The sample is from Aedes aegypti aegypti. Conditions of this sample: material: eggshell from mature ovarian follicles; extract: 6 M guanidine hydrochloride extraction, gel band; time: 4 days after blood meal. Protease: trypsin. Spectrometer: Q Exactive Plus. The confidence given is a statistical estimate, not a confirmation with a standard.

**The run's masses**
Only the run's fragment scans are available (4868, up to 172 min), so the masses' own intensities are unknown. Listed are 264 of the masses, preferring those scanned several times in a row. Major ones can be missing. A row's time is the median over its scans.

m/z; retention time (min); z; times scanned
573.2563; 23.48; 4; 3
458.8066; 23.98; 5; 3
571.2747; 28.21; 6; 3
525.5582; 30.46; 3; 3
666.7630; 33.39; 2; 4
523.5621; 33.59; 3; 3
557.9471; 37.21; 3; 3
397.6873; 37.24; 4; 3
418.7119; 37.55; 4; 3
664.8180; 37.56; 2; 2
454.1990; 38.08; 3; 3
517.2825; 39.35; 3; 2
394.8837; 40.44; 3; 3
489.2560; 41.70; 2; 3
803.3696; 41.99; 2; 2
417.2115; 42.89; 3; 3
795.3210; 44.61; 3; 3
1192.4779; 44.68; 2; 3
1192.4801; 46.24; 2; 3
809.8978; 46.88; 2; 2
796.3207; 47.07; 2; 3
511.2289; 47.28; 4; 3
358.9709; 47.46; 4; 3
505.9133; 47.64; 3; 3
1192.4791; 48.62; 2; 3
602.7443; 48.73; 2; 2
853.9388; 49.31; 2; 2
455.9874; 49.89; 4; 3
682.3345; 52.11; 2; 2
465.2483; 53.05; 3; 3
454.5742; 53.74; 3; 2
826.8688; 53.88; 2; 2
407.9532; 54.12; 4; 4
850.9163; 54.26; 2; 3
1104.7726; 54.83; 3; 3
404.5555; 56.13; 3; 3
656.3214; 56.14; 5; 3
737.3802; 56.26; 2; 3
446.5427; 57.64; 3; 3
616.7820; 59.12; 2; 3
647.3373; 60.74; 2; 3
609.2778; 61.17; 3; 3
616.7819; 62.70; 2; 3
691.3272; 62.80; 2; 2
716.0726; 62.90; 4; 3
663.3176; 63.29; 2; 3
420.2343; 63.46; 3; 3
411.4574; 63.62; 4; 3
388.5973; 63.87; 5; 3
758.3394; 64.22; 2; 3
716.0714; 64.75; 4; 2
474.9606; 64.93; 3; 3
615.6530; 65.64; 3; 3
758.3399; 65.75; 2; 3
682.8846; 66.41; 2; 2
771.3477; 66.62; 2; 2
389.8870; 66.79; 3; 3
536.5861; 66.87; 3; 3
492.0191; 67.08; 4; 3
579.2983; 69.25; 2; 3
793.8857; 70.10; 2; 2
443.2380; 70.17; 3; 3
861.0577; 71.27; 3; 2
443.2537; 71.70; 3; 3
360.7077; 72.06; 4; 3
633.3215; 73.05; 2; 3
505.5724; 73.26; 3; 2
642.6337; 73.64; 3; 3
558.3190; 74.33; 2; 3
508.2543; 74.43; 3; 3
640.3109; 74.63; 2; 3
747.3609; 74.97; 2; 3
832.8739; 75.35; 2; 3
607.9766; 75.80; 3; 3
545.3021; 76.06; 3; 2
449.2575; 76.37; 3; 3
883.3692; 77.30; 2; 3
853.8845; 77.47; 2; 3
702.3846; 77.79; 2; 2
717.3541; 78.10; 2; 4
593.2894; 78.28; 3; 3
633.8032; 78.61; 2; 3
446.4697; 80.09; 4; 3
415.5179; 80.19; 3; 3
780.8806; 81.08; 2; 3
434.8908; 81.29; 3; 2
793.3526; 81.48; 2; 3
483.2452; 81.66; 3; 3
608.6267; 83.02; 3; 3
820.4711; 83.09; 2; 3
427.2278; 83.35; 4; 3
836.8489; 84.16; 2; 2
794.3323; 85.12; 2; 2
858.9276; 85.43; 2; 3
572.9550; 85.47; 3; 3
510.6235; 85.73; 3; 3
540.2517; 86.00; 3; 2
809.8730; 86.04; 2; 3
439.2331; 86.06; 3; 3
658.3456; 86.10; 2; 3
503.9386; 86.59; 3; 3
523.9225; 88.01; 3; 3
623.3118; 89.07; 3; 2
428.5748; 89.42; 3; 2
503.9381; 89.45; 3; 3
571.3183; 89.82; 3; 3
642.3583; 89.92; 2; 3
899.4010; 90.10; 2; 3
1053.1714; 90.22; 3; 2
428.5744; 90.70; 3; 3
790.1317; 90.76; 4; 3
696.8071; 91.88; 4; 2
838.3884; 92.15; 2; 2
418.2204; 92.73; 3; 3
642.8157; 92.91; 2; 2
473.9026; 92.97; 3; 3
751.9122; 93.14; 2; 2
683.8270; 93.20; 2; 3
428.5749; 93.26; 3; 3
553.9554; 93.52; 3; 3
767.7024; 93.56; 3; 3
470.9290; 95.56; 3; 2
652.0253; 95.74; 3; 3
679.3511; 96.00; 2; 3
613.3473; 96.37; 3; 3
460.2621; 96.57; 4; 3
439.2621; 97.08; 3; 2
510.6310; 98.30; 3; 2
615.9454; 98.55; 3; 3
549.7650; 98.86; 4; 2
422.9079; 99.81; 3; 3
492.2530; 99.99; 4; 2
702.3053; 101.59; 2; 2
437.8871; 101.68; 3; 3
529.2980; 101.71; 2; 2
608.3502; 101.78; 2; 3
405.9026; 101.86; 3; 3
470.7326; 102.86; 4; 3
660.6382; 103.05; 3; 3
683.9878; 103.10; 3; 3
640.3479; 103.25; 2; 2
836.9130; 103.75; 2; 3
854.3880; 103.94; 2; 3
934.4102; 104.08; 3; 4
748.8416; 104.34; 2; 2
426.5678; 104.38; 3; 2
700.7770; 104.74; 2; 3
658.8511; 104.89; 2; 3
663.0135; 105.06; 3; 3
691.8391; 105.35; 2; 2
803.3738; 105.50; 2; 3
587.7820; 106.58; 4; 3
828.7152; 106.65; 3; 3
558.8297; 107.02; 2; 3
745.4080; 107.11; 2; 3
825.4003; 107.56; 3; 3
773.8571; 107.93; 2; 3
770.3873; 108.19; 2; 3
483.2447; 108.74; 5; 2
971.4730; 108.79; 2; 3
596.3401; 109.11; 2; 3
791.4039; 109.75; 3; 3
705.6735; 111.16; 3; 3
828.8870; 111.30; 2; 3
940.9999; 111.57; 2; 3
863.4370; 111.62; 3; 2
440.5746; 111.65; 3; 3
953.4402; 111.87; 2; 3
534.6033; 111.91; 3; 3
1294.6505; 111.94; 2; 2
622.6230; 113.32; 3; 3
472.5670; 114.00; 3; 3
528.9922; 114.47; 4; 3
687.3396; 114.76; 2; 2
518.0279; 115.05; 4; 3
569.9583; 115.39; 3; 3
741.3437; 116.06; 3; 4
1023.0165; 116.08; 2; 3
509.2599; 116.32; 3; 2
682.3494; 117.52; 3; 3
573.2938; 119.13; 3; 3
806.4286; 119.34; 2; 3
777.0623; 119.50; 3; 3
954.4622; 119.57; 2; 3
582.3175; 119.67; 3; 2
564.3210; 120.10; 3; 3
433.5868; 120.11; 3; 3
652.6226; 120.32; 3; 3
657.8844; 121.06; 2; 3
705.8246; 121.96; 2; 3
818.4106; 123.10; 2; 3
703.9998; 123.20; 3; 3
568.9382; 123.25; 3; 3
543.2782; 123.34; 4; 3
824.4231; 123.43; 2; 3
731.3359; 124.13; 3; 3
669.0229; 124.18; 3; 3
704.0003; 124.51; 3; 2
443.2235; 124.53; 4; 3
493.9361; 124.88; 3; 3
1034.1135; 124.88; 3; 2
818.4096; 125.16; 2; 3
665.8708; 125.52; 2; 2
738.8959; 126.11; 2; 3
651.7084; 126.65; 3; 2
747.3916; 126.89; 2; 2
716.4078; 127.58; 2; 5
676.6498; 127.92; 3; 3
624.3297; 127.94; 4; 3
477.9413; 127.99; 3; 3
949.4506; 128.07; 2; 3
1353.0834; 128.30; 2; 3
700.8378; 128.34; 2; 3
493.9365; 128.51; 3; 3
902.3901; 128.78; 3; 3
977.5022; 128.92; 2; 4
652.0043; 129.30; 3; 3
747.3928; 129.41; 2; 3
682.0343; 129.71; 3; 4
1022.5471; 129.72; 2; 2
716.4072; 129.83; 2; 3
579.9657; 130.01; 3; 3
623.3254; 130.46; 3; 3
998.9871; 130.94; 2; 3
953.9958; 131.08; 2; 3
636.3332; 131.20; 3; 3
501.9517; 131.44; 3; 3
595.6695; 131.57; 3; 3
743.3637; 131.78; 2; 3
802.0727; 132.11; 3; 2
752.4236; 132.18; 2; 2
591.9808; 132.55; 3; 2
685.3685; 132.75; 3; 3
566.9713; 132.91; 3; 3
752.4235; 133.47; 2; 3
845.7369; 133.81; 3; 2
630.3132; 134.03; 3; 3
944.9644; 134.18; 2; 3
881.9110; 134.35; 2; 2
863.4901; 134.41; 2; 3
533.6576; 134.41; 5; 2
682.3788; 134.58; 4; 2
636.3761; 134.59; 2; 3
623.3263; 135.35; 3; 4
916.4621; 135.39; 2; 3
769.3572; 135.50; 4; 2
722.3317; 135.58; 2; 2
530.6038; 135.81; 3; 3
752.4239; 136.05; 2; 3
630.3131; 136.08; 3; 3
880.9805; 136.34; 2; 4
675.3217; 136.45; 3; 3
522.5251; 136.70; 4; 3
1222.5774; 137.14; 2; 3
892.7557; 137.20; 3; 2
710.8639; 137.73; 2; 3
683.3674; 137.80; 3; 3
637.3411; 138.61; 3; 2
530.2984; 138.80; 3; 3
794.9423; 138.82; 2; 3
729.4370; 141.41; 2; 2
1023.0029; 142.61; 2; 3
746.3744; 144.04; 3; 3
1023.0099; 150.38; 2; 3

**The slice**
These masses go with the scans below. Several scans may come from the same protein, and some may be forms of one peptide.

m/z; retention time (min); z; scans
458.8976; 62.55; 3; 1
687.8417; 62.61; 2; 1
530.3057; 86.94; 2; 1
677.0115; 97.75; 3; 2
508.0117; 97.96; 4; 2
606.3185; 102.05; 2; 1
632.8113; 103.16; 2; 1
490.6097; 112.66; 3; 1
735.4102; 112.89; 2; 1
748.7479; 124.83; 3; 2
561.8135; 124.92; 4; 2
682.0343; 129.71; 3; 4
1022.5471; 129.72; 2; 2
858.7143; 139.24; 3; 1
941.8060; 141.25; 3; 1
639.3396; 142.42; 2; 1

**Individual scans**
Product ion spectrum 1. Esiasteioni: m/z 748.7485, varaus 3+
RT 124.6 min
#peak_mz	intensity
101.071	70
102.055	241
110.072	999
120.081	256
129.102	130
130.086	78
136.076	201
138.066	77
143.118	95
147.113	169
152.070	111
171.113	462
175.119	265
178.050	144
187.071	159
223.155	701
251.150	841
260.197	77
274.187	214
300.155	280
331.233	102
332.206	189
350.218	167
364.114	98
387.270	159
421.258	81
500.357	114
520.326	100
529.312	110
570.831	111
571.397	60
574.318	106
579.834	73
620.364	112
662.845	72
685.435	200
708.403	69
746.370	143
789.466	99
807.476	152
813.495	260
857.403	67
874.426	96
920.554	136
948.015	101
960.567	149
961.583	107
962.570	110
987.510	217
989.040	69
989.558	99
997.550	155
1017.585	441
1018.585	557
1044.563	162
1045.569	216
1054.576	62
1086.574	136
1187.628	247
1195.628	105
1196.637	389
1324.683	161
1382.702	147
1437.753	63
Proposed peptide: HLVAVSTVIHTVIQGDQDAIK
Estimated probability: 0.99
Protein: AAEL008829-PA (AaeL_AAEL008829, A0A1S4FKP5)
Interpreted peaks:
- imm(H), 110.07
- b2, 251.15
- a2, 223.16
- internal VA, 171.11
- internal DAI, 300.16
- y11, 1187.63
- y9, 987.51
- y20-NH3^2, 1045.57
- b3-H2O, 332.21
- y1, 147.11
- b3, 350.22
- y12, 1324.68
- internal DA, 187.07
- y19^2, 997.55
- b8, 807.48
- y7, 746.37
- y10, 1086.57
- b9, 920.55
- y1-H2O, 129.10
- b12-H2O^2, 620.36
- b11-H2O^2, 570.83
- b10^2, 529.31
- y5, 574.32
- y3, 331.23
- y18^2, 948.02
- b5, 520.33
- b8-H2O, 789.47
- y8, 874.43
- internal VA-CO, 143.12
- b4, 421.26
- y1-NH3, 130.09
- y2, 260.20
- b11^2, 579.83
- y12^2, 662.85
- imm(Q), 101.07
- b7, 708.40
- y19-NH3^2, 989.04
- y8-NH3, 857.40

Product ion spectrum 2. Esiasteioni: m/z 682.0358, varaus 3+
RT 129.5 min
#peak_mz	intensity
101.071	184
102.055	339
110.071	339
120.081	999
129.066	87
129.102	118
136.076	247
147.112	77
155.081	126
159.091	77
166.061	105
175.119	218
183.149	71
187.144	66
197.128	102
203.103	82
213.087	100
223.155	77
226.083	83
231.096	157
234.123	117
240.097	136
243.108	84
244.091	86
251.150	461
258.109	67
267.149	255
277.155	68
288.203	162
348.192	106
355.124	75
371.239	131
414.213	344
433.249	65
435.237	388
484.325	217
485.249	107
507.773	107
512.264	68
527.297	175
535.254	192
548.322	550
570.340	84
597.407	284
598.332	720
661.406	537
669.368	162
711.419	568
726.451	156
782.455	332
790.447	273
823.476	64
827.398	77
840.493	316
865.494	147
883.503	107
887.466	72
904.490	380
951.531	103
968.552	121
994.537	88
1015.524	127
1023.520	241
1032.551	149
Proposed peptide: LHYLAIATEQNELIM[+15.9949]LR
Estimated probability: 0.99
Protein: AAEL008829-PA (AaeL_AAEL008829, A0A1S4FKP5)
Interpreted peaks:
- b5, 598.33
- b6, 711.42
- y4, 548.32
- y5, 661.41
- b2, 251.15
- y3, 435.24
- y7, 904.49
- b3, 414.21
- imm(H), 110.07
- imm(E), 102.06
- b7, 782.46
- y7-CH4SO, 840.49
- y5-CH4SO, 597.41
- y6, 790.45
- imm(Y), 136.08
- y1, 175.12
- y4-CH4SO, 484.33
- imm(Q), 101.07
- b4, 527.30
- y2, 288.20
- internal TE, 231.10
- y6-CH4SO, 726.45
- y8, 1032.55
- b8-H2O, 865.49
- internal EQ-H2O, 240.10
- y3-CH4SO, 371.24
- y8-NH3, 1015.52
- y8-CH4SO, 968.55
- y8-H2O^2, 507.77
- internal HYLA, 485.25
- b8, 883.50
- internal YLA, 348.19
- internal TE-H2O, 213.09
- b9-H2O, 994.54
- internal NE, 244.09
- internal QN, 243.11
- a5, 570.34
- internal NE-H2O, 226.08
- internal TE-CO, 203.10
- a2, 223.16
- y7-NH3, 887.47
- internal YL, 277.16
- internal EQ, 258.11
- b8-H2O^2, 433.25

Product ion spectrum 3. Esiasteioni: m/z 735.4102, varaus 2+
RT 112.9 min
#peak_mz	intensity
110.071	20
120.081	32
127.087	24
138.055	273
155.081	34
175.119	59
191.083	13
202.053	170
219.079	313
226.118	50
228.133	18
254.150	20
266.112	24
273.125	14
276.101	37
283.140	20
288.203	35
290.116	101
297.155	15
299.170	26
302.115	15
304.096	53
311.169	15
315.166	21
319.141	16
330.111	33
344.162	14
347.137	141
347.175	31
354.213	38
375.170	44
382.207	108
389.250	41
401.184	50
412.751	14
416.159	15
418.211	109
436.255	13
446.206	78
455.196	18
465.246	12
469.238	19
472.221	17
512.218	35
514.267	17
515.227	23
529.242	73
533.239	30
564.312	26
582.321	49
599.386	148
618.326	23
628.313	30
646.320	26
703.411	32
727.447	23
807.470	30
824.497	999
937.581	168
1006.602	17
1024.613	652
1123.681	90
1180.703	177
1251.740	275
Proposed peptide: AM[+15.9949]AGVSLPQPLTIR
Estimated probability: 0.99
Protein: AAEL008829-PA (AaeL_AAEL008829, A0A1S4FKP5)
Interpreted peaks:
- y7, 824.50
- y9, 1024.61
- b2, 219.08
- y12, 1251.74
- y11, 1180.70
- y8, 937.58
- y5, 599.39
- b4, 347.14
- a5, 418.21
- b5-CH4SO, 382.21
- b3, 290.12
- y10, 1123.68
- b5, 446.21
- y1, 175.12
- b3-CH4SO, 226.12
- b7-CH4SO, 582.32
- internal M[+15.9949]AGV, 375.17
- y3, 389.25
- internal M[+15.9949]AG, 276.10
- y2, 288.20
- b2-CH4SO, 155.08
- parent-CH4SO^2, 703.41
- b6, 533.24
- y7-NH3, 807.47
- b7-H2O, 628.31
- b7, 646.32
- a7, 618.33
- y6, 727.45
- b6-H2O, 515.23
- internal AGVS, 315.17
- b4-CH4SO, 283.14
- b6-CH4SO, 469.24
- internal AGV, 228.13
- y9-H2O, 1006.60
- a4, 319.14
- y7^2, 412.75
- a2, 191.08
- internal LPQP, 436.26

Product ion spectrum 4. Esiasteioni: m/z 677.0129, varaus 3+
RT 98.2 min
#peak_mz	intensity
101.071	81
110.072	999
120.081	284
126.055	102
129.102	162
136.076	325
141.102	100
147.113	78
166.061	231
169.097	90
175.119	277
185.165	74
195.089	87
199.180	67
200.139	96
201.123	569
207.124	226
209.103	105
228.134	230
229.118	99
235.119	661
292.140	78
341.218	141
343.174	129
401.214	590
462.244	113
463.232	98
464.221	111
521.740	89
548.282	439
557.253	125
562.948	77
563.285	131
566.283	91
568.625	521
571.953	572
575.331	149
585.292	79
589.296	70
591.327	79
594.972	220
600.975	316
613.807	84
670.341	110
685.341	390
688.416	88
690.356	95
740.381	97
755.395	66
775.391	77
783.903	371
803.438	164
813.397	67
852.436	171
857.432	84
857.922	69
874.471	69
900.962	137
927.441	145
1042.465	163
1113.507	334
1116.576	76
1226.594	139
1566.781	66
Proposed peptide: DIPHGGILIADNQHFPER
Estimated probability: 0.99
Protein: AAEL008829-PA (AaeL_AAEL008829, A0A1S4FKP5)
Interpreted peaks:
- imm(H), 110.07
- internal PH, 235.12
- y3, 401.21
- a2, 201.12
- y15^3, 568.63
- y4, 548.28
- y5, 685.34
- y14^2, 783.90
- y9, 1113.51
- y16^3, 600.98
- imm(F), 120.08
- y1, 175.12
- internal GGI, 228.13
- internal PH-CO, 207.12
- y15^2, 852.44
- b8, 803.44
- y8, 1042.47
- internal PHGGIL, 575.33
- y7, 927.44
- internal GGIL, 341.22
- y10, 1226.59
- y16^2, 900.96
- y5^2, 343.17
- y9^2, 557.25
- internal PHGGI, 462.24
- y7^2, 464.22
- y11^2, 670.34
- b2, 229.12
- b4, 463.23
- b7, 690.36
- y8^2, 521.74
- internal HG, 195.09
- y10^2, 613.81
- imm(Q), 101.07
- internal PHG, 292.14
- y14-NH3^2, 775.39
- y6, 813.40
- y14, 1566.78
- y13^2, 755.40

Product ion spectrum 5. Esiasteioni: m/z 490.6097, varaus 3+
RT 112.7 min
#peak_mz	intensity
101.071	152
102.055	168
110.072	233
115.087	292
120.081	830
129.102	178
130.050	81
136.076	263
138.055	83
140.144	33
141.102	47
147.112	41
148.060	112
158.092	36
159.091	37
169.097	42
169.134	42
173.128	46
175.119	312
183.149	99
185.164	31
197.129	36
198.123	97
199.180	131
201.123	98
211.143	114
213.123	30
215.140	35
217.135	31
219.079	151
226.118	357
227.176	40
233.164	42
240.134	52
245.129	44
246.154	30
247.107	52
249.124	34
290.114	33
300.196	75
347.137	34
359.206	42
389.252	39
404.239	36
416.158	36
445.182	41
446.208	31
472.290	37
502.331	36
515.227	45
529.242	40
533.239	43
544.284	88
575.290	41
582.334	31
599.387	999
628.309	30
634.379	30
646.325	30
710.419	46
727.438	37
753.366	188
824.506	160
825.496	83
The same neutral mass as scan 3, at another charge and at about the same time. The peaks in common include scan 3's b5, b6, b7, y1, y3, y5, y6 and y7.
Proposed peptide: AM[+15.9949]AGVSLPQPLTIR
Estimated probability: 0.99
Protein: AAEL008829-PA (AaeL_AAEL008829, A0A1S4FKP5)
Interpreted peaks:
- y5, 599.39
- b3-CH4SO, 226.12
- y1, 175.12
- y7, 824.51
- imm(Q), 101.07
- b2, 219.08
- y5^2, 300.20
- y6-NH3, 710.42
- b6-H2O, 515.23
- b6, 533.24
- y3, 389.25
- y6, 727.44
- y7-NH3^2, 404.24
- y1-NH3, 158.09
- y4, 502.33
- b4, 347.14
- b3, 290.11
- y11-NH3^2, 582.33
- b5, 446.21
- b7, 646.33
- b7-H2O, 628.31

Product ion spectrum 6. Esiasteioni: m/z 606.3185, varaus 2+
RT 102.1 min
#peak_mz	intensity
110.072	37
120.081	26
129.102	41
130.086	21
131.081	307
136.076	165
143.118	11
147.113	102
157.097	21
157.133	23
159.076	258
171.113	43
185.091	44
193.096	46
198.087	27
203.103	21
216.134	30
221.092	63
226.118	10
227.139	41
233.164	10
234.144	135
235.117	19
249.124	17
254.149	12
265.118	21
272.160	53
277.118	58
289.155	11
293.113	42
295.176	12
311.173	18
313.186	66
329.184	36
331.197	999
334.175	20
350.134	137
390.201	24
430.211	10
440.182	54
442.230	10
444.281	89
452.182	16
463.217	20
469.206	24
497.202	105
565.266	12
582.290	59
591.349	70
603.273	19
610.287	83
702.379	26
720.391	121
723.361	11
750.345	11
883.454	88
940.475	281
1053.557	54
Proposed peptide: SALGYEFIPSK
Estimated probability: 0.99
Protein: AAEL008829-PA (AaeL_AAEL008829, A0A1S4FKP5)
Interpreted peaks:
- y3, 331.20
- a2, 131.08
- y8, 940.48
- b2, 159.08
- imm(Y), 136.08
- internal GYE, 350.13
- y2, 234.14
- y6, 720.39
- internal GYEF, 497.20
- y1, 147.11
- y4, 444.28
- y7, 883.45
- y5, 591.35
- y3-H2O, 313.19
- internal GY, 221.09
- internal EF, 277.12
- internal YEF, 440.18
- y9, 1053.56
- b3, 272.16
- internal GY-CO, 193.10
- internal PS, 185.09
- internal LG, 171.11
- internal YE, 293.11
- y1-H2O, 129.10
- b4, 329.18
- y2-H2O, 216.13
- y6-H2O, 702.38
- imm(F), 120.08
- internal EFI, 390.20
- y1-NH3, 130.09
- internal PS-CO, 157.10
- internal YE-CO, 265.12
- internal LGYE, 463.22
- internal LGY, 334.18
- b6-H2O, 603.27
- b4-H2O, 311.17
- internal EF-CO, 249.12
- b3-H2O, 254.15
- b7-H2O, 750.35
- internal LG-CO, 143.12
- y7^2, 442.23

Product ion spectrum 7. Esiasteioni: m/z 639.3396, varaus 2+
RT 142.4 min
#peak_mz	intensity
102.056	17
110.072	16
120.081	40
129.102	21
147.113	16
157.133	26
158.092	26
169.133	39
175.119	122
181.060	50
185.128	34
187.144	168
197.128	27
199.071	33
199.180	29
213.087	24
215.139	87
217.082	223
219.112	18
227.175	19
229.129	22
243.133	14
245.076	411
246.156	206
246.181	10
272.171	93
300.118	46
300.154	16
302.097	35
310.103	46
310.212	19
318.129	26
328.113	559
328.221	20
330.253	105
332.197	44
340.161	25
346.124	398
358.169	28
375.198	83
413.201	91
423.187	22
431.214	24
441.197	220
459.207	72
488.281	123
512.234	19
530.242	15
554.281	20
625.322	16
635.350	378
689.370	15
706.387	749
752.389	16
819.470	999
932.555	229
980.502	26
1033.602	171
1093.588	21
Proposed peptide: DETILAFLEAR
Estimated probability: 0.99
Protein: AAEL008829-PA (AaeL_AAEL008829, A0A1S4FKP5)
Interpreted peaks:
- y7, 819.47
- y6, 706.39
- b3-H2O, 328.11
- b2, 245.08
- b3, 346.12
- y5, 635.35
- y8, 932.56
- a2, 217.08
- b4-H2O, 441.20
- y2, 246.16
- y9, 1033.60
- internal TI-CO, 187.14
- y4, 488.28
- y1, 175.12
- internal TI, 215.14
- y3, 375.20
- b4, 459.21
- internal LAF, 332.20
- imm(F), 120.08
- internal LA, 185.13
- internal IL-CO, 199.18
- y3-NH3, 358.17
- internal TI-H2O, 197.13
- y1-NH3, 158.09
- internal LA-CO, 157.13
- a3, 318.13
- a4, 431.21
- y2-NH3, 229.13
- internal TIL, 328.22
- b5-H2O, 554.28
- internal TIL-H2O, 310.21
- internal IL, 227.18
- internal AF, 219.11
- imm(E), 102.06
- b6-H2O, 625.32
- internal LE, 243.13

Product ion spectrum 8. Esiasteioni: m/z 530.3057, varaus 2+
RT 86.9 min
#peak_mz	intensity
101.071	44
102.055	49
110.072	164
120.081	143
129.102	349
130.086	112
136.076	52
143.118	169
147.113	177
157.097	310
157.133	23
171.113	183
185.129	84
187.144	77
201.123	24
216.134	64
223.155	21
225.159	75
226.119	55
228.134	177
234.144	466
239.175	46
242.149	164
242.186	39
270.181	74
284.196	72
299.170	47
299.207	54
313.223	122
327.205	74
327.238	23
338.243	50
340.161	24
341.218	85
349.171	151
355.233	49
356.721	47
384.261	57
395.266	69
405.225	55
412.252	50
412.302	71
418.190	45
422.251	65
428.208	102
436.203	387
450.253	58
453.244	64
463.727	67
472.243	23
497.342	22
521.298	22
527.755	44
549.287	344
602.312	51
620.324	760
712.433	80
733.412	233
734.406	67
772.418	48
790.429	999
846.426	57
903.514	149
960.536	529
Proposed peptide: VGLGLALSDSK
Estimated probability: 0.99
Protein: AAEL008829-PA (AaeL_AAEL008829, A0A1S4FKP5)
Interpreted peaks:
- y8, 790.43
- y6, 620.32
- y10, 960.54
- y2, 234.14
- y4, 436.20
- a2, 129.10
- y5, 549.29
- b2, 157.10
- y7, 733.41
- internal GL, 171.11
- internal GLG, 228.13
- y1, 147.11
- internal GL-CO, 143.12
- internal GLA, 242.15
- y3, 349.17
- y9, 903.51
- y1-NH3, 130.09
- internal GLGL, 341.22
- internal LA, 185.13
- b4, 327.21
- b3, 270.18
- internal LGL, 284.20
- y2-H2O, 216.13
- a4, 299.21
- y6-H2O, 602.31
- internal LGLA, 355.23
- y8-H2O, 772.42
- y4-H2O, 418.19
- a3, 242.19
- internal LS, 201.12
- internal LA-CO, 157.13
- parent-H2O^2, 521.30

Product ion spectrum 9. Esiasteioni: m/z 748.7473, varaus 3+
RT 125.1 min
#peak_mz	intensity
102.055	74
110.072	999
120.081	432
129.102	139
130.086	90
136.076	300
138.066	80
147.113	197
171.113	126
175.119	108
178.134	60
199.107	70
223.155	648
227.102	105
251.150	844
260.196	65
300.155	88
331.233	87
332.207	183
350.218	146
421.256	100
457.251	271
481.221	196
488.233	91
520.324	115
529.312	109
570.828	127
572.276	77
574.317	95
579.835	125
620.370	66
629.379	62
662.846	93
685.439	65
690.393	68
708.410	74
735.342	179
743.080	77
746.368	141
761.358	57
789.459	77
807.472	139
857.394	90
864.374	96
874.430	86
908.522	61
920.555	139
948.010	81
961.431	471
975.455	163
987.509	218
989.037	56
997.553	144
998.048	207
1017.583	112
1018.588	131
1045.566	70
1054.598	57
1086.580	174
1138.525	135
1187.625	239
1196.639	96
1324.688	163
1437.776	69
The same precursor as scan 1. The peaks in common include scan 1's y8, y9, y10, y11, y12, y12^2, y18^2 and y19^2.
Proposed peptide: HLVAVSTVIHTVIQGDQDAIK
Estimated probability: 0.99
Protein: AAEL008829-PA (AaeL_AAEL008829, A0A1S4FKP5)
Interpreted peaks:
- imm(H), 110.07
- b2, 251.15
- a2, 223.16
- y11, 1187.63
- y9, 987.51
- y19^2 isotope, 998.05
- y1, 147.11
- b3-H2O, 332.21
- y10, 1086.58
- y12, 1324.69
- b3, 350.22
- y19^2, 997.55
- y7, 746.37
- y1-H2O, 129.10
- b9, 920.56
- b8, 807.47
- b11-H2O^2, 570.83
- internal VA, 171.11
- b11^2, 579.84
- b5, 520.32
- b10^2, 529.31
- b4, 421.26
- y5, 574.32
- y12^2, 662.85
- y8-NH3, 857.39
- y1-NH3, 130.09
- internal DAI, 300.16
- y3, 331.23
- y8, 874.43
- y18^2, 948.01
- b8-H2O, 789.46
- parent-NH3^3, 743.08
- b7, 708.41
- y13, 1437.78
- b7-H2O, 690.39
- b12-H2O^2, 620.37
- y2, 260.20
- y19-NH3^2, 989.04

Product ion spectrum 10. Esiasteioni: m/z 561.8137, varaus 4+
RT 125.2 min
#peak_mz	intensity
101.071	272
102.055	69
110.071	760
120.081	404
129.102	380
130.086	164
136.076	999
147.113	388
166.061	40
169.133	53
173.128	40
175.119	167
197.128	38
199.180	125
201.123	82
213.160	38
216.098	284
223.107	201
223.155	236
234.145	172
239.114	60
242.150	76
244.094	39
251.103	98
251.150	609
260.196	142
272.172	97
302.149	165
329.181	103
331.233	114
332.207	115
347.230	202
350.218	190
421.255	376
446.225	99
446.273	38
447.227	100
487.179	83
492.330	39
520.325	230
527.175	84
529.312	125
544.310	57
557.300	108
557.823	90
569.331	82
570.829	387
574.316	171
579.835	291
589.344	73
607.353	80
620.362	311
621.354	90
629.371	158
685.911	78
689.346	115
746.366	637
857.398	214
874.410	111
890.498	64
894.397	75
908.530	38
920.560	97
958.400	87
The same neutral mass as scan 1, at another charge. Shared peaks include that scan's b9, b10^2, b11^2, y1, y2, y3, y5 and y7.
Proposed peptide: HLVAVSTVIHTVIQGDQDAIK
Estimated probability: 0.99
Protein: AAEL008829-PA (AaeL_AAEL008829, A0A1S4FKP5)
Interpreted peaks:
- imm(H), 110.07
- y7, 746.37
- b2, 251.15
- y1, 147.11
- b11-H2O^2, 570.83
- y1-H2O, 129.10
- b4, 421.26
- b12-H2O^2, 620.36
- b11^2, 579.84
- internal DQ-CO, 216.10
- imm(Q), 101.07
- a2, 223.16
- b5, 520.33
- y8-NH3, 857.40
- b3, 350.22
- y5, 574.32
- y1-NH3, 130.09
- b12^2, 629.37
- y2, 260.20
- b10^2, 529.31
- y6, 689.35
- b3-H2O, 332.21
- y3, 331.23
- b9, 920.56
- internal TV, 201.12
- b6, 607.35
- b13^2, 685.91
- internal IQ, 242.15
- b6-H2O, 589.34
- internal HT, 239.11
- internal TV-CO, 173.13
- internal DQ, 244.09
- a5, 492.33
- internal LV, 213.16

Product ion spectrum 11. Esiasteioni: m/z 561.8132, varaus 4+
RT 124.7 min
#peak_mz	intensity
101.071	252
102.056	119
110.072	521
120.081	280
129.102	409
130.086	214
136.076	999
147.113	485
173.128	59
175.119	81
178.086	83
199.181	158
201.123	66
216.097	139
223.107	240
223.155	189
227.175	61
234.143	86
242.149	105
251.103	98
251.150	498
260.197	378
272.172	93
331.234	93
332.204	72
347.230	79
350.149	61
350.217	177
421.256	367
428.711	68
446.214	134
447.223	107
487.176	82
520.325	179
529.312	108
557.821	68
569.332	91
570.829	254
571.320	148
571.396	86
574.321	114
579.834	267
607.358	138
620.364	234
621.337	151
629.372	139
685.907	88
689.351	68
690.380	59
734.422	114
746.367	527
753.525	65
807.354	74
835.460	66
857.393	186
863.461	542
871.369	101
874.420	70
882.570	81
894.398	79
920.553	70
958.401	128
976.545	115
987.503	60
The same neutral mass as scan 1, at another charge and at about the same time. Shared peaks include that scan's b11^2, y1, y2, y3, y5, y7, y8 and y9.
Proposed peptide: HLVAVSTVIHTVIQGDQDAIK
Estimated probability: 0.99
Protein: AAEL008829-PA (AaeL_AAEL008829, A0A1S4FKP5)
Interpreted peaks:
- y7, 746.37
- imm(H), 110.07
- b2, 251.15
- y1, 147.11
- y1-H2O, 129.10
- y2, 260.20
- b4, 421.26
- b11^2, 579.83
- b11-H2O^2, 570.83
- imm(Q), 101.07
- b12-H2O^2, 620.36
- y1-NH3, 130.09
- a2, 223.16
- y8-NH3, 857.39
- b5, 520.33
- b3, 350.22
- b12^2, 629.37
- b6, 607.36
- y5, 574.32
- b10^2, 529.31
- internal IQ, 242.15
- y3, 331.23
- b13^2, 685.91
- b3-H2O, 332.20
- b9, 920.55
- y8, 874.42
- y8-H2O^2, 428.71
- y6, 689.35
- internal TV, 201.12
- y9, 987.50
- internal TV-CO, 173.13

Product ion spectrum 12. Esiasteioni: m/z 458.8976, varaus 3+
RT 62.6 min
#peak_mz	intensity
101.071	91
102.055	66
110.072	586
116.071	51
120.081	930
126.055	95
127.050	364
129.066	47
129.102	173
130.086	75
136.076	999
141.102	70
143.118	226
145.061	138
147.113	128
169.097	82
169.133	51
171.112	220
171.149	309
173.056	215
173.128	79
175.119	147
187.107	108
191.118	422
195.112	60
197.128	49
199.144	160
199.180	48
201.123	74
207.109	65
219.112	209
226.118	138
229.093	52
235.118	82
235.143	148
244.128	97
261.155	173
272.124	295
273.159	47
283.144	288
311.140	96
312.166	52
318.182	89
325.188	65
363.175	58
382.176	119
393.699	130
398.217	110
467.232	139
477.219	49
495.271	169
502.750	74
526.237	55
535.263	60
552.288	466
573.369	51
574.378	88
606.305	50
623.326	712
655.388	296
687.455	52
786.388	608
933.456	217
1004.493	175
Proposed peptide: GDVVAFYAGPHNK
Estimated probability: 0.99
Protein: AAEL008829-PA (AaeL_AAEL008829, A0A1S4FKP5)
Interpreted peaks:
- imm(Y), 136.08
- imm(F), 120.08
- y6, 623.33
- y7, 786.39
- imm(H), 110.07
- y5, 552.29
- internal AF-CO, 191.12
- internal VV-CO, 171.15
- b3, 272.12
- internal FY-CO, 283.14
- internal VA-CO, 143.12
- internal VA, 171.11
- y8, 933.46
- b2, 173.06
- internal AF, 219.11
- y9, 1004.49
- y1-H2O, 129.10
- y2, 261.16
- y4, 495.27
- internal VV, 199.14
- y8^2, 467.23
- a2, 145.06
- internal AGP, 226.12
- y7^2, 393.70
- y1, 147.11
- internal AFY, 382.18
- y3, 398.22
- a3, 244.13
- internal FY, 311.14
- internal AG-CO, 101.07
- internal VAF, 318.18
- internal PH, 235.12
- y1-NH3, 130.09
- y9^2, 502.75
- y5-NH3, 535.26
- internal AGPH, 363.18
- y6^2, 312.17
- y6-NH3, 606.31
- internal AG, 129.07

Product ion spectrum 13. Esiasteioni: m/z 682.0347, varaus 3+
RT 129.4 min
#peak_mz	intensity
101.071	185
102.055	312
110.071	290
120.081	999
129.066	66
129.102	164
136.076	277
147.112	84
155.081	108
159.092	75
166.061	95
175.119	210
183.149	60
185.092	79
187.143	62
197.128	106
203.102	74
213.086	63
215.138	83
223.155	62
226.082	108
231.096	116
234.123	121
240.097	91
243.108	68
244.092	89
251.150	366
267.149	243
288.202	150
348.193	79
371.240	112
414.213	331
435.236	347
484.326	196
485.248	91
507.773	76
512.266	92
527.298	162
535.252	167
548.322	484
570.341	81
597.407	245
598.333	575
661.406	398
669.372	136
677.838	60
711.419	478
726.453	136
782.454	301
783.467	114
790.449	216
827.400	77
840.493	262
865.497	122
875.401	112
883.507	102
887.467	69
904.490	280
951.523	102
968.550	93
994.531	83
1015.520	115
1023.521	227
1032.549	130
Same precursor as scan 2 and at about the same time. Recurring here: scan 2's y1, y2, y3, y4, y5, y6, y7 and y8.
Proposed peptide: LHYLAIATEQNELIM[+15.9949]LR
Estimated probability: 0.99
Protein: AAEL008829-PA (AaeL_AAEL008829, A0A1S4FKP5)
Interpreted peaks:
- b5, 598.33
- y4, 548.32
- b6, 711.42
- y5, 661.41
- b2, 251.15
- y3, 435.24
- b3, 414.21
- imm(E), 102.06
- b7, 782.45
- imm(H), 110.07
- y7, 904.49
- imm(Y), 136.08
- y7-CH4SO, 840.49
- y5-CH4SO, 597.41
- y6, 790.45
- y1, 175.12
- y4-CH4SO, 484.33
- imm(Q), 101.07
- b4, 527.30
- y2, 288.20
- y6-CH4SO, 726.45
- y8, 1032.55
- b8-H2O, 865.50
- internal TE, 231.10
- y8-NH3, 1015.52
- y3-CH4SO, 371.24
- internal NE-H2O, 226.08
- b8, 883.51
- y8-CH4SO, 968.55
- internal HYLA, 485.25
- internal NE, 244.09
- b9-H2O, 994.53
- a5, 570.34
- internal YLA, 348.19
- y8-H2O^2, 507.77
- internal TE-CO, 203.10
- y7-NH3, 887.47
- internal QN, 243.11
- internal TE-H2O, 213.09
- a2, 223.16

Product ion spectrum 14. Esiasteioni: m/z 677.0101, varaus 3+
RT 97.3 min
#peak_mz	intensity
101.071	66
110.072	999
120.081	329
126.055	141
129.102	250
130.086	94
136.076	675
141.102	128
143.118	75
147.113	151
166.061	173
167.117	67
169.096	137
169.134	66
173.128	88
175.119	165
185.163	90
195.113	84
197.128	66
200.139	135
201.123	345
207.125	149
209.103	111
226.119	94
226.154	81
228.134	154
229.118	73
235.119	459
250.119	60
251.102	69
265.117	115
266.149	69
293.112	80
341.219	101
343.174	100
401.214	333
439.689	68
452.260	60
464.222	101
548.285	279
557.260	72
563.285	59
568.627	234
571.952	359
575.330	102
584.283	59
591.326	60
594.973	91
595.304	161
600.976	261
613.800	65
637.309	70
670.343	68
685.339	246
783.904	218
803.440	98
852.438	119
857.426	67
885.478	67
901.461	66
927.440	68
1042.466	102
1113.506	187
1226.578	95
Same precursor as scan 4. The peaks in common include scan 4's y9^2, y10, y10^2, y11^2, y14^2, y15^2, y15^3 and y16^3.
Proposed peptide: DIPHGGILIADNQHFPER
Estimated probability: 0.99
Protein: AAEL008829-PA (AaeL_AAEL008829, A0A1S4FKP5)
Interpreted peaks:
- imm(H), 110.07
- internal PH, 235.12
- a2, 201.12
- y3, 401.21
- imm(F), 120.08
- y4, 548.29
- y16^3, 600.98
- y5, 685.34
- y15^3, 568.63
- y14^2, 783.90
- y9, 1113.51
- y1, 175.12
- internal GGI, 228.13
- internal PH-CO, 207.13
- y15^2, 852.44
- y8, 1042.47
- internal PHGGIL, 575.33
- internal GGIL, 341.22
- y7^2, 464.22
- y5^2, 343.17
- b8, 803.44
- y10, 1226.58
- b2, 229.12
- y9^2, 557.26
- y7, 927.44
- y11^2, 670.34
- imm(Q), 101.07
- y10^2, 613.80

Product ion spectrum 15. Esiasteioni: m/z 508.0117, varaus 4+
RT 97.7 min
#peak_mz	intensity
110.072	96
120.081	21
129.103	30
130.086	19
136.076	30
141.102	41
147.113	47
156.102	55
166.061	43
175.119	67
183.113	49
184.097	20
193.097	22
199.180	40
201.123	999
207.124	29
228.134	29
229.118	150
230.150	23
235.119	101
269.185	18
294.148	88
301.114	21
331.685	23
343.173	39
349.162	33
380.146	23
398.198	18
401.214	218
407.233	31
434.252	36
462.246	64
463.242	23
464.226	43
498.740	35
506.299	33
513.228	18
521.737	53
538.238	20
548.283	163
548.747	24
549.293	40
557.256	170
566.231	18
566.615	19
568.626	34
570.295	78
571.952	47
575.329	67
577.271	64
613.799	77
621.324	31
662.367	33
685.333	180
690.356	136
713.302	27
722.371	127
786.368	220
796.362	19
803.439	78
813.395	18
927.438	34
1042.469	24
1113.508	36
The same neutral mass as scan 4, at another charge and at about the same time. Recurring here: scan 4's y7, y7^2, y8, y8^2, y9, y9^2, y10^2 and y15^3.
Proposed peptide: DIPHGGILIADNQHFPER
Estimated probability: 0.99
Protein: AAEL008829-PA (AaeL_AAEL008829, A0A1S4FKP5)
Interpreted peaks:
- a2, 201.12
- y3, 401.21
- y5, 685.33
- y9^2, 557.26
- y4, 548.28
- b2, 229.12
- b7, 690.36
- internal PH, 235.12
- imm(H), 110.07
- b8, 803.44
- y10^2, 613.80
- y1, 175.12
- internal PHGGIL, 575.33
- internal PHGGI, 462.25
- b6, 577.27
- y8^2, 521.74
- y7^2, 464.23
- y5^2, 343.17
- y9, 1113.51
- y7, 927.44
- y15^3, 568.63
- internal PHGG, 349.16
- internal PH-CO, 207.12
- internal GGI, 228.13
- y9-NH3^2, 548.75
- y8, 1042.47
- imm(F), 120.08
- internal ADN, 301.11
- y8-NH3^2, 513.23
- y6, 813.40
- y6-H2O^2, 398.20

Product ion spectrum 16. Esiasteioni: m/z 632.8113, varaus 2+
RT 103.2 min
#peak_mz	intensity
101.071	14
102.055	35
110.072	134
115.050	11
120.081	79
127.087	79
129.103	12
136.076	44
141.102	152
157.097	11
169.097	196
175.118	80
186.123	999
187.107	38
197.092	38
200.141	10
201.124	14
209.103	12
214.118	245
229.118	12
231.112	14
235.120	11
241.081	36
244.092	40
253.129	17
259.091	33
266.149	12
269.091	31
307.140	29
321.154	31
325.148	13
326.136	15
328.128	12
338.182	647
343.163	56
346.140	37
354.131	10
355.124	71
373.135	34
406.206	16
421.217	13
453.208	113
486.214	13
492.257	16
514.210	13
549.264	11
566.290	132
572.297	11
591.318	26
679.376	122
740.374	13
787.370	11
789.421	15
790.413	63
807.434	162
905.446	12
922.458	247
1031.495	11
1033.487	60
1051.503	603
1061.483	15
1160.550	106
Proposed peptide: NVEDQLLDYR
Estimated probability: 0.99
Protein: AAEL008829-PA (AaeL_AAEL008829, A0A1S4FKP5)
Interpreted peaks:
- a2, 186.12
- y2, 338.18
- y8, 1051.50
- y7, 922.46
- b2, 214.12
- y6, 807.43
- y4, 566.29
- y5, 679.38
- y3, 453.21
- y1, 175.12
- internal EDQ-H2O, 355.12
- y6-NH3, 790.41
- y8-H2O, 1033.49
- b3, 343.16
- imm(Y), 136.08
- internal DQ, 244.09
- b2-NH3, 197.09
- imm(E), 102.06
- internal EDQ, 373.14
- y2-NH3, 321.15
- b3-NH3, 326.14
- y6-H2O, 789.42
- imm(Q), 101.07
- internal VE-CO, 201.12
- b3-H2O, 325.15
- internal VE, 229.12
- y4-NH3, 549.26

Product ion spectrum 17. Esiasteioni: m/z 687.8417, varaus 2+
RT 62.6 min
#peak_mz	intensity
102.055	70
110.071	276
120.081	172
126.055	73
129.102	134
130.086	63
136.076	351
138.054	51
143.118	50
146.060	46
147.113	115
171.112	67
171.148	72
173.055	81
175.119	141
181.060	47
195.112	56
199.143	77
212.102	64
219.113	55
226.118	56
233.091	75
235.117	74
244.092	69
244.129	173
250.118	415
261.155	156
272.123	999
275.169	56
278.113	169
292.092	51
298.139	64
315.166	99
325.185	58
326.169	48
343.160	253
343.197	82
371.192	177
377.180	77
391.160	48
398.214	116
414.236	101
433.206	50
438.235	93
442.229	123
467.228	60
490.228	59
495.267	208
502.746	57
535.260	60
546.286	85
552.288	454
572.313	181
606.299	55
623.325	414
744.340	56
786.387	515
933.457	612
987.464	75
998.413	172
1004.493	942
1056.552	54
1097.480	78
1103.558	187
The same neutral mass as scan 12, in a different charge state and at about the same time. Recurring here: that scan's y4, y5, y6, y7, y8, y8^2, y9 and y9^2.
Proposed peptide: GDVVAFYAGPHNK
Estimated probability: 0.99
Protein: AAEL008829-PA (AaeL_AAEL008829, A0A1S4FKP5)
Interpreted peaks:
- b3, 272.12
- y9, 1004.49
- y8, 933.46
- y7, 786.39
- y5, 552.29
- y6, 623.33
- imm(Y), 136.08
- imm(H), 110.07
- y4, 495.27
- y10, 1103.56
- b4, 371.19
- a3, 244.13
- imm(F), 120.08
- y2, 261.16
- y1-H2O, 129.10
- b5, 442.23
- y3, 398.21
- y1, 147.11
- a5, 414.24
- a4, 343.20
- b2, 173.06
- internal VV, 199.14
- y9-NH3, 987.46
- internal PH, 235.12
- internal VV-CO, 171.15
- internal VA, 171.11
- y1-NH3, 130.09
- y5-NH3, 535.26
- y8^2, 467.23
- y9^2, 502.75
- internal AGP, 226.12
- internal AF, 219.11
- y6-NH3, 606.30
- internal VA-CO, 143.12

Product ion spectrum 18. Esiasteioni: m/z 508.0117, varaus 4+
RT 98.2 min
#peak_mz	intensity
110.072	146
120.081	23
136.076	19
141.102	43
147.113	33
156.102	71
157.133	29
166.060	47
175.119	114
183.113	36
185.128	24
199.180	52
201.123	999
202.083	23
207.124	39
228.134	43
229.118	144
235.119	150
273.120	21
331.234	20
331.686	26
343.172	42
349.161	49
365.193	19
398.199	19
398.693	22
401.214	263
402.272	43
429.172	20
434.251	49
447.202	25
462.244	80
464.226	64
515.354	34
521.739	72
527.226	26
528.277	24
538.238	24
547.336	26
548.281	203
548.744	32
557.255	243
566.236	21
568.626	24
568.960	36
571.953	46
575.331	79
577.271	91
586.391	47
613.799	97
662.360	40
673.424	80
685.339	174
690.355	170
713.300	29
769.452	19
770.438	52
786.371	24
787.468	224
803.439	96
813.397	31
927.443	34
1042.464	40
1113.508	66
Same precursor as scan 15. Shared peaks include that scan's y7, y7^2, y8, y8^2, y9, y9^2, y10^2 and y15^3.
Proposed peptide: DIPHGGILIADNQHFPER
Estimated probability: 0.99
Protein: AAEL008829-PA (AaeL_AAEL008829, A0A1S4FKP5)
Interpreted peaks:
- a2, 201.12
- y3, 401.21
- y9^2, 557.26
- y4, 548.28
- y5, 685.34
- b7, 690.36
- internal PH, 235.12
- imm(H), 110.07
- b2, 229.12
- y1, 175.12
- y10^2, 613.80
- b8, 803.44
- b6, 577.27
- internal PHGGI, 462.24
- internal PHGGIL, 575.33
- y8^2, 521.74
- y9, 1113.51
- y7^2, 464.23
- internal PHGG, 349.16
- internal GGI, 228.13
- y5^2, 343.17
- y8, 1042.46
- a7, 662.36
- internal PH-CO, 207.12
- y15^3 isotope, 568.96
- y7, 927.44
- y9-NH3^2, 548.74
- y6, 813.40
- internal IA-CO, 157.13
- y15^3, 568.63
- internal IA, 185.13
- imm(F), 120.08
- y6-NH3^2, 398.69
- internal ADNQ, 429.17
- internal HGGI, 365.19
- y6-H2O^2, 398.20

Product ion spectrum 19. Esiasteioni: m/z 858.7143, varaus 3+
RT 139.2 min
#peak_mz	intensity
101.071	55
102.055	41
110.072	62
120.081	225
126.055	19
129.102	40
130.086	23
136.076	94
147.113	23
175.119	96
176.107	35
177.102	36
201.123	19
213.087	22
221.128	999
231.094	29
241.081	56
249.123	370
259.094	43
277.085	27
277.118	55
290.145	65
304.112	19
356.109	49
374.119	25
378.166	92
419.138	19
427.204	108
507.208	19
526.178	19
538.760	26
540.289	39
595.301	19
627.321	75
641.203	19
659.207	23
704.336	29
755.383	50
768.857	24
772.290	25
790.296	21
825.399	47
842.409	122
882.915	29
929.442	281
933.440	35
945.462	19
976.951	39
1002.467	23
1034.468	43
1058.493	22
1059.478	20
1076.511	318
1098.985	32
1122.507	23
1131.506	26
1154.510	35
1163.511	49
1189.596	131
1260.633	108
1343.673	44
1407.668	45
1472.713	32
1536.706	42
Proposed peptide: TFEEDSTDLEM[+15.9949]ALFSSQSLHDR
Estimated probability: 0.99
Protein: AAEL008829-PA (AaeL_AAEL008829, A0A1S4FKP5)
Interpreted peaks:
- a2, 221.13
- b2, 249.12
- y9, 1076.51
- y8, 929.44
- imm(F), 120.08
- y10, 1189.60
- y7, 842.41
- y3, 427.20
- y11, 1260.63
- y1, 175.12
- b3, 378.17
- y5, 627.32
- y2, 290.15
- imm(H), 110.07
- internal EE-H2O, 241.08
- imm(Q), 101.07
- internal FE, 277.12
- y6, 755.38
- internal EED-H2O, 356.11
- y20^2, 1163.51
- y14^2, 825.40
- y12, 1407.67
- y12-CH4SO, 1343.67
- y18^2, 1034.47
- internal EE, 259.09
- y13, 1536.71
- imm(E), 102.06
- y4, 540.29
- y17^2, 976.95
- y16^2, 933.44
- y20-H2O^2, 1154.51
- y13-CH4SO, 1472.71
- y19^2, 1098.99
- y12^2, 704.34
- y15^2, 882.92
- internal EM[+15.9949], 277.09
- y20-CH4SO^2, 1131.51
- y9^2, 538.76
- internal EED, 374.12
- y13^2, 768.86
- y18-CH4SO^2, 1002.47
- y9-H2O, 1058.49
- y9-NH3, 1059.48
- b4, 507.21
- internal DSTD, 419.14
- internal DST, 304.11
- internal SL, 201.12
- y10^2, 595.30

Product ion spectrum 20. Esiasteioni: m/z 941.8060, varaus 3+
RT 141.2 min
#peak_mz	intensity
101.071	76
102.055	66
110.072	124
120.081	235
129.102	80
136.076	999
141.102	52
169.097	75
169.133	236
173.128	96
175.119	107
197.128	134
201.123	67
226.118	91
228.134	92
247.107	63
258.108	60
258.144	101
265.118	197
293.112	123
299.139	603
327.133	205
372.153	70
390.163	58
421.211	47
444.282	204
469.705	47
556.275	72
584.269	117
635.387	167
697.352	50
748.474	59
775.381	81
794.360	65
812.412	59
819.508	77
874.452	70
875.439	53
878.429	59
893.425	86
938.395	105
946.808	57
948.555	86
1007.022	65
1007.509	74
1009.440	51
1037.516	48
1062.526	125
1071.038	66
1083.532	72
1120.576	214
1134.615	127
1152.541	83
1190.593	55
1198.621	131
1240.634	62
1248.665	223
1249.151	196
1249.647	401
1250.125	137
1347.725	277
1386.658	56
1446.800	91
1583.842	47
Proposed peptide: YYTGVVQEWNHVVNGEEAIFLVTR
Estimated probability: 0.99
Protein: AAEL008829-PA (AaeL_AAEL008829, A0A1S4FKP5)
Interpreted peaks:
- imm(Y), 136.08
- a2, 299.14
- y22^2 isotope, 1249.65
- y12, 1347.73
- imm(F), 120.08
- y11, 1248.67
- y19^2, 1120.58
- b2, 327.13
- internal YT, 265.12
- y22^2, 1249.15
- y5, 635.39
- y21^2, 1198.62
- y10, 1134.62
- y18-NH3^2, 1062.53
- imm(H), 110.07
- b5, 584.27
- y1, 175.12
- internal TGV, 258.14
- internal VT-CO, 173.13
- internal VQ, 228.13
- y13, 1446.80
- y8, 948.56
- y7, 819.51
- imm(Q), 101.07
- a5, 556.28
- internal VT, 201.12
- imm(E), 102.06
- y18^2, 1071.04
- y17^2, 1007.02
- b7-NH3, 794.36
- internal YT-H2O, 247.11
- y22-NH3^2, 1240.63
- internal QE, 258.11
- y6, 748.47
- internal YTGV, 421.21
- y14, 1583.84

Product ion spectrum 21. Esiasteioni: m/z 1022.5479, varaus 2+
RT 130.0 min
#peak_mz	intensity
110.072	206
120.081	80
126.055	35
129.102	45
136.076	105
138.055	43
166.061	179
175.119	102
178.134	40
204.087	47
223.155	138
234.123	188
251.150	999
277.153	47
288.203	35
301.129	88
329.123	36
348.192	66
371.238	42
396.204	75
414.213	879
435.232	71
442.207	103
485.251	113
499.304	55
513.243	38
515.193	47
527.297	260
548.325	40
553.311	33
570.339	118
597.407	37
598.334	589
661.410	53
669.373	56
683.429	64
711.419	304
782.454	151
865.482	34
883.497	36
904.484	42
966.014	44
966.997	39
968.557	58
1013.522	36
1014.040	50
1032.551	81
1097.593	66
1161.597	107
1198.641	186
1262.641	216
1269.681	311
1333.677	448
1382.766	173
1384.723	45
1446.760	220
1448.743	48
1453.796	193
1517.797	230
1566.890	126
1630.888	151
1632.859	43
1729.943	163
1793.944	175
The same neutral mass as scan 13, at another charge. Shared peaks include scan 13's b7, b8, y1, y2, y4, y5, y7 and y8.
Proposed peptide: LHYLAIATEQNELIM[+15.9949]LR
Estimated probability: 0.99
Protein: AAEL008829-PA (AaeL_AAEL008829, A0A1S4FKP5)
Interpreted peaks:
- b2, 251.15
- b3, 414.21
- b5, 598.33
- y11, 1333.68
- y11-CH4SO, 1269.68
- b6, 711.42
- b4, 527.30
- y13, 1517.80
- y12, 1446.76
- y10, 1262.64
- imm(H), 110.07
- y13-CH4SO, 1453.80
- y10-CH4SO, 1198.64
- y15, 1793.94
- y12-CH4SO, 1382.77
- y15-CH4SO, 1729.94
- b7, 782.45
- y14, 1630.89
- a2, 223.16
- y14-CH4SO, 1566.89
- a5, 570.34
- internal HYLA, 485.25
- y9, 1161.60
- imm(Y), 136.08
- y1, 175.12
- internal HY, 301.13
- y8, 1032.55
- b3-H2O, 396.20
- y9-CH4SO, 1097.59
- internal YLA, 348.19
- y8-CH4SO, 968.56
- a4, 499.30
- y5, 661.41
- parent-NH3^2, 1014.04
- internal YL, 277.15
- y16^2, 966.01
- y3-CH4SO, 371.24
- y7, 904.48
- y4, 548.33
- y5-CH4SO, 597.41
- b8, 883.50
- y2, 288.20

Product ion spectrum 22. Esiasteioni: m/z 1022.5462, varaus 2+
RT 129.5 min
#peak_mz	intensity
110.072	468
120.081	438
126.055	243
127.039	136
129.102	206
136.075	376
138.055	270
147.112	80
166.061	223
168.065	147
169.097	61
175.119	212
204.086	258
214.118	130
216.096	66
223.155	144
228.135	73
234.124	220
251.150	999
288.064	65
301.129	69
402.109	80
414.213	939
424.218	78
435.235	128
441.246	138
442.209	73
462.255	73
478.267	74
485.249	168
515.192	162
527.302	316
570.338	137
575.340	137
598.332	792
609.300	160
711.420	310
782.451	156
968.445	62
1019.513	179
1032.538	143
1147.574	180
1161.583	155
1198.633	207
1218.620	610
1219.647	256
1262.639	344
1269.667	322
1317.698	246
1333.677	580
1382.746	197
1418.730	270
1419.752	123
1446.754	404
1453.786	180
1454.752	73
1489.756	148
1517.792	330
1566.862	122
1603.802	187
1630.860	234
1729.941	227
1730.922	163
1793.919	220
The same precursor as scan 21. Recurring here: scan 21's y8, y9, y10, y11, y12, y13, y14 and y15.
Proposed peptide: LHYLAIATEQNELIM[+15.9949]LR
Estimated probability: 0.99
Protein: AAEL008829-PA (AaeL_AAEL008829, A0A1S4FKP5)
Interpreted peaks:
- b2, 251.15
- b3, 414.21
- b5, 598.33
- y11, 1333.68
- imm(H), 110.07
- y12, 1446.75
- imm(Y), 136.08
- y10, 1262.64
- y13, 1517.79
- y11-CH4SO, 1269.67
- b4, 527.30
- b6, 711.42
- y14, 1630.86
- y15-CH4SO, 1729.94
- y15, 1793.92
- y1, 175.12
- y10-CH4SO, 1198.63
- y13-CH4SO, 1453.79
- internal HYLA, 485.25
- b7, 782.45
- y9, 1161.58
- a2, 223.16
- y8, 1032.54
- a5, 570.34
- y3, 435.24
- internal HY, 301.13

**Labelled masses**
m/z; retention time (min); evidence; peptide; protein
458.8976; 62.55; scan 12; GDVVAFYAGPHNK; AAEL008829-PA (A0A1S4FKP5)
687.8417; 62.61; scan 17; GDVVAFYAGPHNK; AAEL008829-PA (A0A1S4FKP5)
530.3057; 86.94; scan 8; VGLGLALSDSK; AAEL008829-PA (A0A1S4FKP5)
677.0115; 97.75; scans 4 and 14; DIPHGGILIADNQHFPER; AAEL008829-PA (A0A1S4FKP5)
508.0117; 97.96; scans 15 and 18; DIPHGGILIADNQHFPER; AAEL008829-PA (A0A1S4FKP5)
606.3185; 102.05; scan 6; SALGYEFIPSK; AAEL008829-PA (A0A1S4FKP5)
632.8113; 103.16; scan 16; NVEDQLLDYR; AAEL008829-PA (A0A1S4FKP5)
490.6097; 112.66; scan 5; AM[+15.9949]AGVSLPQPLTIR; AAEL008829-PA (A0A1S4FKP5)
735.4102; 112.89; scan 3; AM[+15.9949]AGVSLPQPLTIR; AAEL008829-PA (A0A1S4FKP5)
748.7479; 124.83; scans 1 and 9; HLVAVSTVIHTVIQGDQDAIK; AAEL008829-PA (A0A1S4FKP5)
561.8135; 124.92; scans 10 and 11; HLVAVSTVIHTVIQGDQDAIK; AAEL008829-PA (A0A1S4FKP5)
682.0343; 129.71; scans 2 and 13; LHYLAIATEQNELIM[+15.9949]LR; AAEL008829-PA (A0A1S4FKP5)
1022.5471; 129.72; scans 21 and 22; LHYLAIATEQNELIM[+15.9949]LR; AAEL008829-PA (A0A1S4FKP5)
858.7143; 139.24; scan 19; TFEEDSTDLEM[+15.9949]ALFSSQSLHDR; AAEL008829-PA (A0A1S4FKP5)
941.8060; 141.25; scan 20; YYTGVVQEWNHVVNGEEAIFLVTR; AAEL008829-PA (A0A1S4FKP5)
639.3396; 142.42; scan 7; DETILAFLEAR; AAEL008829-PA (A0A1S4FKP5)

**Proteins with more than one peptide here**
- Scans 1, 2, 3, 4, 5, 6, 7, 8, 9, 10, 11, 12, 13, 14, 15, 16, 17, 18, 19, 20, 21 and 22: 11 peptides of AAEL008829-PA (AaeL_AAEL008829, A0A1S4FKP5). These scans cover residues 1715-1724, 1803-1826, 1900-1921, 1932-1953, 2025-2042, 2045-2057, 2060-2080, 2109-2119, 2147-2160 and 2163-2179 of its 2198 residues.